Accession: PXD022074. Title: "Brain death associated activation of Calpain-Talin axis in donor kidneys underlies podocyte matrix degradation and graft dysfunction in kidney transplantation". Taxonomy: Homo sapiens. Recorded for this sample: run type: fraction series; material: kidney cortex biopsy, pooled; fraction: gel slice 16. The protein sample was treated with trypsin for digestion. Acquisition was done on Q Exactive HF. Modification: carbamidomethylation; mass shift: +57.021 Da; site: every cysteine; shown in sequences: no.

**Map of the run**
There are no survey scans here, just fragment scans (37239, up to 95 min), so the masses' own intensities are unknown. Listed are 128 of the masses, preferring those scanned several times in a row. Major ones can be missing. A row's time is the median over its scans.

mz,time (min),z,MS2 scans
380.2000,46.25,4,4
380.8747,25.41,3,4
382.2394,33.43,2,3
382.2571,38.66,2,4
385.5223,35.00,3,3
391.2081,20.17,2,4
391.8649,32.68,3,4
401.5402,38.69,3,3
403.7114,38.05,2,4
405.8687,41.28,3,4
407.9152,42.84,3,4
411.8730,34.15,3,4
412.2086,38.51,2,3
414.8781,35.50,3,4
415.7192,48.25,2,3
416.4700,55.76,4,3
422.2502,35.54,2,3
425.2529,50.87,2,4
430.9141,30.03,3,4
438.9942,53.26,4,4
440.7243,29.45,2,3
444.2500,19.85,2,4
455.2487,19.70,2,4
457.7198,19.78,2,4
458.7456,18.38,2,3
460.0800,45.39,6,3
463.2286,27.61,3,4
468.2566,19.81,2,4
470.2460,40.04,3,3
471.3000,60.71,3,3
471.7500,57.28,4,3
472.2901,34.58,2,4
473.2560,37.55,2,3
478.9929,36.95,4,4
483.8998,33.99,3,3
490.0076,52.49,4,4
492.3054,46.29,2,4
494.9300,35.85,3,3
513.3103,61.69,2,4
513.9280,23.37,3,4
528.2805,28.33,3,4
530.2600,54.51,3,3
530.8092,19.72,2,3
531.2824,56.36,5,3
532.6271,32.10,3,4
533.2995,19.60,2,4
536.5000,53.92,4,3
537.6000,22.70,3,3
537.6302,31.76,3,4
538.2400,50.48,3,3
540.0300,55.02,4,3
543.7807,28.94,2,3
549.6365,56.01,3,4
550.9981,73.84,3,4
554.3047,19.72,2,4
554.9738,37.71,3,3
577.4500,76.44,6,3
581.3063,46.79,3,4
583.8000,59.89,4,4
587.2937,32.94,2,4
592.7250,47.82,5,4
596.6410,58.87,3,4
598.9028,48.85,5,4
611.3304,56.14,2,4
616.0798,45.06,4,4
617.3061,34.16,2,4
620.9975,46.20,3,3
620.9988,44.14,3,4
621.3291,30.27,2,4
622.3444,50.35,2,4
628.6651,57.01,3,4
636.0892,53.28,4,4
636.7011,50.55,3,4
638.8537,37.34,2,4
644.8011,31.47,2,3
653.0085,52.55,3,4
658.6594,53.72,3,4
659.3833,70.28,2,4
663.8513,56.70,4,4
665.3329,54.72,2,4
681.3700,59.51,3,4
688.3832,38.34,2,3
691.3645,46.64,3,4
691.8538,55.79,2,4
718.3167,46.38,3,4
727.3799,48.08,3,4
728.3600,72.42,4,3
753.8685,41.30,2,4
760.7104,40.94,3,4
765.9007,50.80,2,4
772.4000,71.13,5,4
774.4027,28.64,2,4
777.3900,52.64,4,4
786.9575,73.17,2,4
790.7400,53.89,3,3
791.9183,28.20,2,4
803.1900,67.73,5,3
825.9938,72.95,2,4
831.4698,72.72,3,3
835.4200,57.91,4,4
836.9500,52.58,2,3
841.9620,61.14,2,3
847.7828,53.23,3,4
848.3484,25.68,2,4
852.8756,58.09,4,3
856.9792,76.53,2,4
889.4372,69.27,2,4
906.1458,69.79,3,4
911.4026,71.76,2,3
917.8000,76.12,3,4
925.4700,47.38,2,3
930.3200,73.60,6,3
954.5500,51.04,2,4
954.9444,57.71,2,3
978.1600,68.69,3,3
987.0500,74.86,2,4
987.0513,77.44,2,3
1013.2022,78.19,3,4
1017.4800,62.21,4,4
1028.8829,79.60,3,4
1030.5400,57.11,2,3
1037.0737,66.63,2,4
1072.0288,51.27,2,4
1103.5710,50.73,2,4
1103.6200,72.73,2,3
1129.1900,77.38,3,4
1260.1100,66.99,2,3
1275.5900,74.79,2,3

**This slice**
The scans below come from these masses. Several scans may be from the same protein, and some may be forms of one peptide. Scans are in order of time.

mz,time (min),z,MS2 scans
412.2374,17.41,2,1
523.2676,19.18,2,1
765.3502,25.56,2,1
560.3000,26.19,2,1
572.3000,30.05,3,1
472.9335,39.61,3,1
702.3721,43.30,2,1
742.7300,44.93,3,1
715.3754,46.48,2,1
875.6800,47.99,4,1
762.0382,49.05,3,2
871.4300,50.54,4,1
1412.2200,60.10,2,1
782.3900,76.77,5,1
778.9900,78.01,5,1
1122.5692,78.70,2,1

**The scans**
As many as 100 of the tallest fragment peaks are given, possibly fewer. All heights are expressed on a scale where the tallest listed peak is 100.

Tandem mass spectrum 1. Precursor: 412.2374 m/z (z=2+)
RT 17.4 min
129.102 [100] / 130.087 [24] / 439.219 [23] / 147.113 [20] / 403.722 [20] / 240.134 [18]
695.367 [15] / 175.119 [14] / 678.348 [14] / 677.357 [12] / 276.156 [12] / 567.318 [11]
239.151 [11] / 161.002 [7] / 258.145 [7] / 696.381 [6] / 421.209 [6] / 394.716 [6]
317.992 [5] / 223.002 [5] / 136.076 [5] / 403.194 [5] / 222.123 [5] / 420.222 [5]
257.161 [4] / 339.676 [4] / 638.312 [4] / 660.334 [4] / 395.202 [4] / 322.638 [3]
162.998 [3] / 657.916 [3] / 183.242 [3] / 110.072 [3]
Identified fragments:
- y1-H2O, 129.102
- y1-NH3, 130.087
- y1, 147.113
- b3-H2O, 239.151
- b3-NH3, 240.134
- b3, 257.161
- y2-H2O, 258.145
- y2, 276.156
- y7-NH3++, 339.676
- prec-NH3++, 403.722
- internal-PPPE, 421.209
- y5, 567.318
- b7-NH3, 660.334
- b7, 677.357
- y7-NH3, 678.348
- y7, 695.367
Match: KAGPPPEK (likely)

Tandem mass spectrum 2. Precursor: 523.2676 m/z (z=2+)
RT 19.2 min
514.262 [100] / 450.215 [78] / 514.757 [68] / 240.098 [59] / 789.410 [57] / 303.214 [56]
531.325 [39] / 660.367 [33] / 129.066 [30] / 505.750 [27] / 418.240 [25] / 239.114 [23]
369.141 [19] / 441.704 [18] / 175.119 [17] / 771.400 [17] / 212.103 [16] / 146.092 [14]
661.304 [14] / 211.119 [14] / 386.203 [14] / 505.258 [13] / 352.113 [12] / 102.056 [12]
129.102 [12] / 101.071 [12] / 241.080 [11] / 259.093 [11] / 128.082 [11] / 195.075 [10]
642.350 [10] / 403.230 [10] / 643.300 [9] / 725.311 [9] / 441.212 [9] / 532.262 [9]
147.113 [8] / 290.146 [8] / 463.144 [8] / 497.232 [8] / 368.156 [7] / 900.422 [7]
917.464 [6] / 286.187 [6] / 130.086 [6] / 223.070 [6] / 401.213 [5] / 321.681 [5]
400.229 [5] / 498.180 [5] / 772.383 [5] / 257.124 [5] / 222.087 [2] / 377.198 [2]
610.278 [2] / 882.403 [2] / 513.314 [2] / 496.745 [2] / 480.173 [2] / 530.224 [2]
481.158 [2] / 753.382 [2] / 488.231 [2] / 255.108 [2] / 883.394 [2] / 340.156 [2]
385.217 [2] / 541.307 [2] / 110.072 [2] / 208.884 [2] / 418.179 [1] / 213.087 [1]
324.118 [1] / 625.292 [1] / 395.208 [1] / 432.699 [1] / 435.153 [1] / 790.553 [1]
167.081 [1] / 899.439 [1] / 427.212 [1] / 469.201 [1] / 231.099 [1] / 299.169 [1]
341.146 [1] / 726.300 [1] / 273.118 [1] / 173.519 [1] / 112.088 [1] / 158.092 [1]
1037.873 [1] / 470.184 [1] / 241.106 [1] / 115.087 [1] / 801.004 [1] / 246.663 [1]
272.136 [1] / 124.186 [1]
Identified fragments:
- a1, 101.071
- imm E, 102.056
- imm R-NH3, 112.088
- y1-H2O, 129.102
- y1-NH3, 130.086
- y1, 147.113
- internal-EE-CO, 231.099
- b2-H2O, 239.114
- b2-NH3, 240.098
- internal-EE-H2O, 241.080
- b2, 257.124
- internal-EE, 259.093
- internal-DR, 272.136
- y2-NH3, 286.187
- y2, 303.214
- y5-H2O++, 321.681
- b3-H2O, 368.156
- b3-NH3, 369.141
- internal-LDR, 385.217
- y6-H2O++, 386.203
- y6++, 395.208
- y3-H2O, 400.229
- y3-NH3, 401.213
- y3, 418.240
- b7-H2O++, 441.212
- b7-NH3++, 441.704
- b7++, 450.215
- b4-NH3, 498.180
- y4-H2O, 513.314
- prec-H2O++, 514.262
- prec-NH3++, 514.757
- y4, 531.325
- b5-H2O, 610.278
- y5, 660.367
- b6-H2O, 725.311
- b6-NH3, 726.300
- y6-H2O, 771.400
- y6-NH3, 772.383
- y6, 789.410
- b7-NH3, 882.403
- y7, 917.464
Match: QQEELDRK (near certain)

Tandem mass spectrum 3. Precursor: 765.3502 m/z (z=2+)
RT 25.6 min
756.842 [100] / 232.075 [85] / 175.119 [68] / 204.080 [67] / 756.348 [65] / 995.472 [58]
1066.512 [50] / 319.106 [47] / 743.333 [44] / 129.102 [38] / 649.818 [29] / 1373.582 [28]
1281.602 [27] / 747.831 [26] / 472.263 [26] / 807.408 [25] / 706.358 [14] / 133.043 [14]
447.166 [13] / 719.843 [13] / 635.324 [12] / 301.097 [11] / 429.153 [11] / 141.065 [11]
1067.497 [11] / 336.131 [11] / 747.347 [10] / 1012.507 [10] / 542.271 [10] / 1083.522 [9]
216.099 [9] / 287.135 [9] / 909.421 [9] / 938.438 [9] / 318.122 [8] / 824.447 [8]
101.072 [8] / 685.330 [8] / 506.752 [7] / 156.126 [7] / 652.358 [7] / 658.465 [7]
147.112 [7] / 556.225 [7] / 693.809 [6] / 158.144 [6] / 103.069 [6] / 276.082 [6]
Identified fragments:
- imm Q, 101.072
- a1, 133.043
- y1, 175.119
- a2, 204.080
- internal-SQ, 216.099
- b2, 232.075
- internal-ASQ, 287.135
- b3-H2O, 301.097
- b3, 319.106
- b4-H2O, 429.153
- b4, 447.166
- y4-NH3, 472.263
- y9++, 506.752
- y10++, 542.271
- y5-NH3, 635.324
- y12++, 649.818
- y5, 652.358
- y13++, 685.330
- y6-NH3, 706.358
- prec-H2O++, 756.348
- prec-NH3++, 756.842
- y7-NH3, 807.408
- y7, 824.447
- y8-NH3, 938.438
- y9-NH3, 995.472
- y9, 1012.507
- y10-NH3, 1066.512
- y10, 1083.522
- y12-NH3, 1281.602
Match: CASQAGMTAYGTRR (near certain)

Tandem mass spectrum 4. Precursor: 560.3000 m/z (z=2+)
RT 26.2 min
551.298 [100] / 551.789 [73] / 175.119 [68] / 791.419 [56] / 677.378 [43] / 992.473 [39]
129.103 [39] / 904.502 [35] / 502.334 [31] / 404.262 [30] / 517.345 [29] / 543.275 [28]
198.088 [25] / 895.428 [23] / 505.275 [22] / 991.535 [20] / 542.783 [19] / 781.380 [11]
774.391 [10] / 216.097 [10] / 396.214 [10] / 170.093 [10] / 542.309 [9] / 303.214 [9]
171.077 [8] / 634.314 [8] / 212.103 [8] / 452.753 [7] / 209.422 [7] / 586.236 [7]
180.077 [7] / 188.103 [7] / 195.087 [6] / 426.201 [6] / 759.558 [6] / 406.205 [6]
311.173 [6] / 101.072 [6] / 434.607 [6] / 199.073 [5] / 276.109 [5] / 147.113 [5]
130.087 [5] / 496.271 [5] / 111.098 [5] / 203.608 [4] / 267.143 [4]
Identified fragments:
- a1, 101.072
- y1, 175.119
- a2, 188.103
- b2-H2O, 198.088
- b2-NH3, 199.073
- b2, 216.097
- y2, 303.214
- b3-H2O, 311.173
- y6++, 396.214
- y3, 404.262
- b4-NH3, 426.201
- y7++, 452.753
- y8++, 496.271
- y4, 517.345
- prec-H2O++, 551.298
- prec-NH3++, 551.789
- y5, 677.378
- y6-NH3, 774.391
- y6, 791.419
- y7, 904.502
- y8, 991.535
Match: QSLNCLTKR (near certain)
Probable second peptide in the scan: KPNFEVGSSR/2 at m/z 560.79, with y4 406.205, y5 505.275, y6 634.314, y7 781.380, y8 895.428, y9 992.473

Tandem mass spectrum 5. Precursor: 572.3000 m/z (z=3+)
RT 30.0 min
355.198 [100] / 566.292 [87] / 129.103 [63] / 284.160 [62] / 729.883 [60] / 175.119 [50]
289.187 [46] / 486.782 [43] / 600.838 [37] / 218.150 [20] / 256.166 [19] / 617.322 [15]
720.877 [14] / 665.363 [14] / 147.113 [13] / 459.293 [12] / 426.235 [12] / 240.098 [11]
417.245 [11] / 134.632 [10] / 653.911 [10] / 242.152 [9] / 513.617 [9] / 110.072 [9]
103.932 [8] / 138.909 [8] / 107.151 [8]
Identified fragments:
- y1, 175.119
- b2-NH3, 240.098
- y3, 417.245
- y8++, 486.782
- prec-H2O+++, 566.292
- y10++, 600.838
- y5, 617.322
- y11++, 665.363
- y12-H2O++, 720.877
- y12++, 729.883
Match: QQEELDRKAAELER (very likely)

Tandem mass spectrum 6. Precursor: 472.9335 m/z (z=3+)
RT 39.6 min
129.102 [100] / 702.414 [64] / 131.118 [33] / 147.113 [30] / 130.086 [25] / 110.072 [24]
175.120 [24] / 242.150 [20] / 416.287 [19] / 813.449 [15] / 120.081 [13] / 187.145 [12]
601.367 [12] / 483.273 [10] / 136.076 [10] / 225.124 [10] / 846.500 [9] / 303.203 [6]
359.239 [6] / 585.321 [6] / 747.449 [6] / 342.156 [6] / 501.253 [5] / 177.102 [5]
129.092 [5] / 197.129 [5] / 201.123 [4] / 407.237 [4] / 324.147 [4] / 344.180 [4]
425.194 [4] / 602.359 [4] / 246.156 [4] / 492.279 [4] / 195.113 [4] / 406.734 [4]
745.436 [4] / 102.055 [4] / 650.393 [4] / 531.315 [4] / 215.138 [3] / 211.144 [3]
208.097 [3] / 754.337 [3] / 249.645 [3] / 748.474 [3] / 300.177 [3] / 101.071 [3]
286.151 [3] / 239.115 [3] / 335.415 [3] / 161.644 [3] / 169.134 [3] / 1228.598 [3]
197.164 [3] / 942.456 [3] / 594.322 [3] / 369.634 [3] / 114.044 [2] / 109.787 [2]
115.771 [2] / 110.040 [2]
Identified fragments:
- imm H, 110.072
- imm F, 120.081
- y1-H2O, 129.102
- y1-NH3, 130.086
- y1, 147.113
- b5++, 286.151
- y3, 303.203
- internal-GFH, 342.156
- y4, 416.287
- y9-H2O++, 483.273
- y9++, 492.279
- b9++, 501.253
- y5, 531.315
- y11-H2O++, 585.321
- y11++, 594.322
- y7, 745.436
- y8, 846.500
Match: TKGFHTTIDIGVK (near certain)

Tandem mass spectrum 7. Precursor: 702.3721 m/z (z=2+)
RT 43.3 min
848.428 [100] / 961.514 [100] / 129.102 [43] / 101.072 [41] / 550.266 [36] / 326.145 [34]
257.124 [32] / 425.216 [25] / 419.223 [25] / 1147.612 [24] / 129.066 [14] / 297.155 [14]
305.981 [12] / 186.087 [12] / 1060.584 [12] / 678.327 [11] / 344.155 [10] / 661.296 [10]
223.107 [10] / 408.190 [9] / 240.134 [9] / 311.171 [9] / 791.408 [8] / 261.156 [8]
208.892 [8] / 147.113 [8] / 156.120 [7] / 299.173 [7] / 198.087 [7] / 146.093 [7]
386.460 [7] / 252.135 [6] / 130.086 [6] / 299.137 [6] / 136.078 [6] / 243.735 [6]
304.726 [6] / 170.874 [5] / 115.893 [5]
Identified fragments:
- a2, 101.072
- b2, 129.066
- y1-H2O, 129.102
- y1-NH3, 130.086
- y1, 147.113
- internal-GQ, 186.087
- b3, 257.124
- y2, 261.156
- internal-GLQ, 299.173
- b4-H2O, 326.145
- b4, 344.155
- y4, 419.223
- b5-H2O, 425.216
- y5, 550.266
- y6-NH3, 661.296
- y6, 678.327
- y7, 791.408
- y8, 848.428
- y9, 961.514
- y10, 1060.584
- y11, 1147.612
Match: AGQSVIGLQMGTNK (near certain)

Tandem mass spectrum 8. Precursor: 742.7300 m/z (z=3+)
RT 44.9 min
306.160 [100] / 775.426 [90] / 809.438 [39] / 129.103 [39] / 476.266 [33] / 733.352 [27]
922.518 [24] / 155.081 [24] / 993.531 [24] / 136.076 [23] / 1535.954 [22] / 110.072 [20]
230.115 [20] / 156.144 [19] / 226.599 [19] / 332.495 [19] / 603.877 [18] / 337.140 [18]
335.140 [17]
Identified fragments: none
Match: unidentified

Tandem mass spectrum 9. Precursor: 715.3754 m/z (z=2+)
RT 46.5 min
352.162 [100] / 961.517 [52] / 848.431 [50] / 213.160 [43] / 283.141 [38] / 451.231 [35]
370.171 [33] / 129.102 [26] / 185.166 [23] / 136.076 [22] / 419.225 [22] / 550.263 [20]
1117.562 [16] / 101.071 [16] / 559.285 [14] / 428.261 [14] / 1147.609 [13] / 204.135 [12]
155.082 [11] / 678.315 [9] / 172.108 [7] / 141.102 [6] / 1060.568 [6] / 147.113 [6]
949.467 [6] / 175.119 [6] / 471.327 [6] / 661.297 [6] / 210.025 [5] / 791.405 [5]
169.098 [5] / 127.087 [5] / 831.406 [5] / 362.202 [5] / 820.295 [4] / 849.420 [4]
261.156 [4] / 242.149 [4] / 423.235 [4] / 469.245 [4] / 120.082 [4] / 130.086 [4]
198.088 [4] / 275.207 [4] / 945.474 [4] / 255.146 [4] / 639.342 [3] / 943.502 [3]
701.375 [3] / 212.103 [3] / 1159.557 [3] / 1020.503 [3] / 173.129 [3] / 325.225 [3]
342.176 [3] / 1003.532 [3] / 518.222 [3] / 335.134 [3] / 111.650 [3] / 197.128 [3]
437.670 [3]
Against scan 7, the neutral mass is about 26.01 Da heavier. The peaks in common include scan 7's y4, y5, y6, y7, y8, y9, y10 and y11. Moved by the same mass: scan 7's b4 to 370.171.
Identified fragments:
- imm Q, 101.071
- a2, 127.087
- y1-H2O, 129.102
- y1-NH3, 130.086
- y1, 147.113
- b2, 155.082
- internal-VI-CO, 185.166
- internal-VI, 213.160
- internal-LQ, 242.149
- a3, 255.146
- y2, 261.156
- b3, 283.141
- a4, 342.176
- b4-H2O, 352.162
- y3, 362.202
- b4, 370.171
- y4, 419.225
- b5-H2O, 451.231
- b5, 469.245
- y5, 550.263
- b7, 639.342
- y6-NH3, 661.297
- y6, 678.315
- y7, 791.405
- y8-NH3, 831.406
- y8, 848.431
- y9-H2O, 943.502
- y9, 961.517
- y10, 1060.568
- y11, 1147.609
Match: [Delta:H(2)C(2)]-AGQSVIGLQMGTNK (very likely)

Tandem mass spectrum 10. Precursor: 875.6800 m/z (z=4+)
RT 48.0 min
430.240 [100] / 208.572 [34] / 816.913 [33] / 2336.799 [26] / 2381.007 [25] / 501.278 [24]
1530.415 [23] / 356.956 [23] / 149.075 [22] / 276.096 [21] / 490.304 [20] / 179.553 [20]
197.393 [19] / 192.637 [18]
Identified fragments:
- b2, 276.096
- y4, 430.240
- y5, 501.278
Match: M[Oxidation]QTDKPFDQTTISLQMGTNKGASQAGMLAPGTR as its M+2 isotope (long shot) or MQTDKPFDQTTISLQMGTNKGASQAGM[Oxidation]LAPGTR as its M+2 isotope (long shot)
Localization is not certain.

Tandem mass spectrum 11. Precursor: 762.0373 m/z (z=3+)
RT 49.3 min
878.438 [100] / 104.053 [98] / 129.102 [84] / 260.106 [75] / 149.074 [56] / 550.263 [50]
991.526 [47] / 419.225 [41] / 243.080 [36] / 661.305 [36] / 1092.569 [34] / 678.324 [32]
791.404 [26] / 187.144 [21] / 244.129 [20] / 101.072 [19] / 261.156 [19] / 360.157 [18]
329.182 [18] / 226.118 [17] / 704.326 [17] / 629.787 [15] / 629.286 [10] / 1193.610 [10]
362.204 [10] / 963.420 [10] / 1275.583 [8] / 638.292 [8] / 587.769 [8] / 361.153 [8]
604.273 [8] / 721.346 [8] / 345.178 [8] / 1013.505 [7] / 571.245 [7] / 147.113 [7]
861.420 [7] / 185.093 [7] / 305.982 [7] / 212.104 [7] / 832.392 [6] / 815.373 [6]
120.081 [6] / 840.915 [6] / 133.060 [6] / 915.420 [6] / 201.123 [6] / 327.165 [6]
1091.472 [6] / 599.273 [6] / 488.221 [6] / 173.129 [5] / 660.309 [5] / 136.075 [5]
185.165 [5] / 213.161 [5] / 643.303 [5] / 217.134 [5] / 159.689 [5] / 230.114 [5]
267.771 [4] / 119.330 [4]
Identified fragments:
- imm Q, 101.072
- imm M, 104.053
- imm F, 120.081
- y1-H2O, 129.102
- y1, 147.113
- internal-IS-CO, 173.129
- internal-IS, 201.123
- internal-QT-H2O, 212.104
- internal-QT, 230.114
- b2-NH3, 243.080
- y2-NH3, 244.129
- b2, 260.106
- y2, 261.156
- internal-SLQ, 329.182
- y3-NH3, 345.178
- internal-PFD, 360.157
- b3, 361.153
- y3, 362.204
- y4, 419.225
- y5, 550.263
- b10-H2O++, 587.769
- b5, 604.273
- b11-H2O++, 638.292
- y6-H2O, 660.309
- y6-NH3, 661.305
- y6, 678.324
- y7, 791.404
- y15-NH3++, 832.392
- y15++, 840.915
- y8-NH3, 861.420
- y8, 878.438
- b8, 963.420
- y9, 991.526
- b9, 1091.472
- y10, 1092.569
- y11, 1193.610
- b11-H2O, 1275.583
Match: MQTDKPFDQTTISLQMGTNK (near certain)

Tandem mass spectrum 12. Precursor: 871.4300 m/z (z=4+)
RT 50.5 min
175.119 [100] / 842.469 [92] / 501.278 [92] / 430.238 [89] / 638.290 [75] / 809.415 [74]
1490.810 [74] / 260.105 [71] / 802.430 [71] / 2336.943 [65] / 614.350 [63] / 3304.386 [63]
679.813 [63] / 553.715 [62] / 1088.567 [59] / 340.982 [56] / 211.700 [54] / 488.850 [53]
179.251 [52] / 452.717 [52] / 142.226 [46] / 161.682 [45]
Identified fragments:
- y1, 175.119
- b2, 260.105
- y4, 430.238
- y5, 501.278
- b11-H2O++, 638.290
- y8, 802.430
- y11, 1088.567
Match: MQTDKPFDQTTISLQMGTNKGASQAGMLAPGTR as its M+1 isotope (long shot) or MQTDKPFDQTTISLQMGTN[Deamidated]KGASQAGMLAPGTR (long shot)
The extra dalton could be deamidation or an isotope peak.

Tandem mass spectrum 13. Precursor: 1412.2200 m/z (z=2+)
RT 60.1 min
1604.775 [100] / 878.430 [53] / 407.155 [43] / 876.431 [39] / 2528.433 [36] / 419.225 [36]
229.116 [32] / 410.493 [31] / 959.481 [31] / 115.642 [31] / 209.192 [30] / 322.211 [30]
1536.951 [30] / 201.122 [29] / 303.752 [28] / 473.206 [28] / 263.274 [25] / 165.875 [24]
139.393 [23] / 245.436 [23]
Identified fragments:
- a2, 201.122
- b2, 229.116
- b7, 876.431
- y8, 878.430
- b8-H2O, 959.481
- y15, 1604.775
Match: DIYDQKLTLQPVDNSTISLQMGTNK as its M+1 isotope (toss-up)

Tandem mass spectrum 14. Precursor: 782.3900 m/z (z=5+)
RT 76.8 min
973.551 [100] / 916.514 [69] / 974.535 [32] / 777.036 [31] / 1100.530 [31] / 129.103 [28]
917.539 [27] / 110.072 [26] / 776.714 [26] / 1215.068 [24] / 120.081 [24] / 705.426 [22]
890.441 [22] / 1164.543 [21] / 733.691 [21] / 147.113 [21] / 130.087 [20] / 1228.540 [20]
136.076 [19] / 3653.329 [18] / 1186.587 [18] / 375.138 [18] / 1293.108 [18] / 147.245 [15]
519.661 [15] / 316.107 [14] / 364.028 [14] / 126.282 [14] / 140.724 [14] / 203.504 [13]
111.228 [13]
Identified fragments:
- imm H, 110.072
- imm F, 120.081
- y1-H2O, 129.103
- y1-NH3, 130.087
- imm Y, 136.076
- y1, 147.113
- y6, 705.426
- b18+++, 733.691
- b19+++, 776.714
- y8, 916.514
- y9, 973.551
- b19++, 1164.543
- b22++, 1293.108
Match: IASKYDHQAEEDLRNWIEEVTGM[Oxidation]SIGPNFQLGLK as its M+3 isotope (toss-up)

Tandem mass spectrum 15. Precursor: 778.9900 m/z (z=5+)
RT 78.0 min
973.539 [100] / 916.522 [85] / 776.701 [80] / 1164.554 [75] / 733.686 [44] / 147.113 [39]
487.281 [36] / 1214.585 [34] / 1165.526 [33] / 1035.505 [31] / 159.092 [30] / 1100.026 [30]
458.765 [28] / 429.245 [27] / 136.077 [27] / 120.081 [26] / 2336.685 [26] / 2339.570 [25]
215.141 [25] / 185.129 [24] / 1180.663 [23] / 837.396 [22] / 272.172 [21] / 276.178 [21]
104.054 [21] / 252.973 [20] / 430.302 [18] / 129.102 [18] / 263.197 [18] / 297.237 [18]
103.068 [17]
Identified fragments:
- imm M, 104.054
- imm F, 120.081
- y1-H2O, 129.102
- imm Y, 136.077
- y1, 147.113
- imm W, 159.092
- b2, 185.129
- y4, 430.302
- y8++, 458.765
- y9++, 487.281
- b18+++, 733.686
- b19+++, 776.701
- y8, 916.522
- y9, 973.539
- b17++, 1035.505
- b18++, 1100.026
- b19++, 1164.554
Match: IASKYDHQAEEDLRNWIEEVTGMSIGPNFQLGLK as its M+2 isotope (toss-up)

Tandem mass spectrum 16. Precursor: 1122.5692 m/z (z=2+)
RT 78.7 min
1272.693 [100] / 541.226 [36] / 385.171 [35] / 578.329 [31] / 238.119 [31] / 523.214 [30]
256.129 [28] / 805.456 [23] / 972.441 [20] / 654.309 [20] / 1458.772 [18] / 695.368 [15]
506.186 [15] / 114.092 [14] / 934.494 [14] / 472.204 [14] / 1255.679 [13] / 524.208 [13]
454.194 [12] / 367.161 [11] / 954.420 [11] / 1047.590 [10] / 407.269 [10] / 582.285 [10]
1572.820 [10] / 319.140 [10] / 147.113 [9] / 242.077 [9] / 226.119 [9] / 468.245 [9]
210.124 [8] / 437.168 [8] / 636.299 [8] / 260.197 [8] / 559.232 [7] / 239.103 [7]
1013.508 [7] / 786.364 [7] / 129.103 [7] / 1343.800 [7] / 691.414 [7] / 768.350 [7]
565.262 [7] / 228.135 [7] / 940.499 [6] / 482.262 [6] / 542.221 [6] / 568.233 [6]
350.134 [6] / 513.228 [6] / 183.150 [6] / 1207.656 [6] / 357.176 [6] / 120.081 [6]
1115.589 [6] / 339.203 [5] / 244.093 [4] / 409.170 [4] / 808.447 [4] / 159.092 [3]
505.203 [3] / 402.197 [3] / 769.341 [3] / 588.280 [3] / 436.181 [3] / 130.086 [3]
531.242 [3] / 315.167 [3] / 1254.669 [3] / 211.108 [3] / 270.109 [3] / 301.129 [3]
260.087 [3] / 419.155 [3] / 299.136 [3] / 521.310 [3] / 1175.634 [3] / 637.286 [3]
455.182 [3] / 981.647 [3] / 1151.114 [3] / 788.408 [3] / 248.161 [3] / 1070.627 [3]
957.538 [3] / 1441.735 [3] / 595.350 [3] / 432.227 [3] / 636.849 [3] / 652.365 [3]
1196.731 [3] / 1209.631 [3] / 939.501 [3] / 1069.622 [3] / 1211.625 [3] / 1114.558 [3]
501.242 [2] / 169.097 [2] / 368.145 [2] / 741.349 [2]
Identified fragments:
- a1, 114.092
- imm F, 120.081
- y1-H2O, 129.103
- y1-NH3, 130.086
- y1, 147.113
- imm W, 159.092
- internal-PQ, 226.119
- a2, 228.135
- b2-H2O, 238.119
- b2-NH3, 239.103
- internal-NE, 244.093
- b2, 256.129
- y2, 260.197
- internal-NW, 301.129
- internal-SLN, 315.167
- internal-GNF, 319.140
- internal-PQL, 339.203
- a3, 357.176
- b3-H2O, 367.161
- b3-NH3, 368.145
- b3, 385.171
- internal-SSLN, 402.197
- y3, 407.269
- internal-IGNF, 432.227
- b4-H2O, 454.194
- b4-NH3, 455.182
- internal-PQLE, 468.245
- b4, 472.204
- internal-SLNW, 501.242
- y4, 521.310
- a5, 531.242
- b5-H2O, 541.226
- b5, 559.232
- y5, 578.329
- internal-PQLEN, 582.285
- y11++, 636.849
- b6-H2O, 654.309
- y6, 691.414
- internal-PQLENI, 695.368
- b7-H2O, 768.350
- b7-NH3, 769.341
- b7, 786.364
- y7, 805.456
- y8, 934.494
- b8, 972.441
- y9, 1047.590
- y10, 1175.634
- y11-NH3, 1255.679
- y11, 1272.693
- y12-NH3, 1441.735
- y12, 1458.772
- y13, 1572.820
Match: [Acetyl]-VNESSLNWPQLENIGNFIK (likely)

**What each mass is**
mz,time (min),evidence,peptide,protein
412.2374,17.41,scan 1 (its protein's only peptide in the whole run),KAGPPPEK (uncertain),"HNRNPUL1, if the peptide is right (rests on one peptide)"
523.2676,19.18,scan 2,QQEELDRK,SCAMP2
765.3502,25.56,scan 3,CASQAGMTAYGTRR,CNN3
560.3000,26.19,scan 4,QSLNCLTKR,LANCL1
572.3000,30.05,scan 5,QQEELDRKAAELER,SCAMP2
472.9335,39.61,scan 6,TKGFHTTIDIGVK,CNN3
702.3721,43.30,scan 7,AGQSVIGLQMGTNK,CNN3
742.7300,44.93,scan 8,unknown,-
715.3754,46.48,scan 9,[Delta:H(2)C(2)]-AGQSVIGLQMGTNK,CNN3
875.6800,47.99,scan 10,M[Oxidation]QTDKPFDQTTISLQMGTNKGASQAGMLAPGTR as its M+2 isotope (only a guess),"CNN3, if the peptide is right"
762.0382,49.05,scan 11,MQTDKPFDQTTISLQMGTNK,CNN3
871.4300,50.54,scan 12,MQTDKPFDQTTISLQMGTNKGASQAGMLAPGTR as its M+1 isotope (only a guess),"CNN3, if the peptide is right"
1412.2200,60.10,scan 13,DIYDQKLTLQPVDNSTISLQMGTNK as its M+1 isotope (uncertain),"CNN3, if the peptide is right"
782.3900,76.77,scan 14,IASKYDHQAEEDLRNWIEEVTGM[Oxidation]SIGPNFQLGLK as its M+3 isotope (uncertain),"CNN3, if the peptide is right"
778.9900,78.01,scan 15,IASKYDHQAEEDLRNWIEEVTGMSIGPNFQLGLK as its M+2 isotope (uncertain),"CNN3, if the peptide is right"
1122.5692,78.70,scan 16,[Acetyl]-VNESSLNWPQLENIGNFIK (uncertain),"CNN3, if the peptide is right"

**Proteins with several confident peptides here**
- Scans 2 and 5: 2 peptides of Secretory carrier-associated membrane protein 2 (SCAMP2, O15127). These scans cover residues 88-101 of its 329 residues.
- Scans 3, 6, 7, 9 and 11: 4 peptides of Calponin-3 (CNN3, Q15417). These scans cover residues 131-143, 159-186 and 193-212 of its 329 residues. Scans 10, 12, 13, 14, 15 and 16 may belong here too.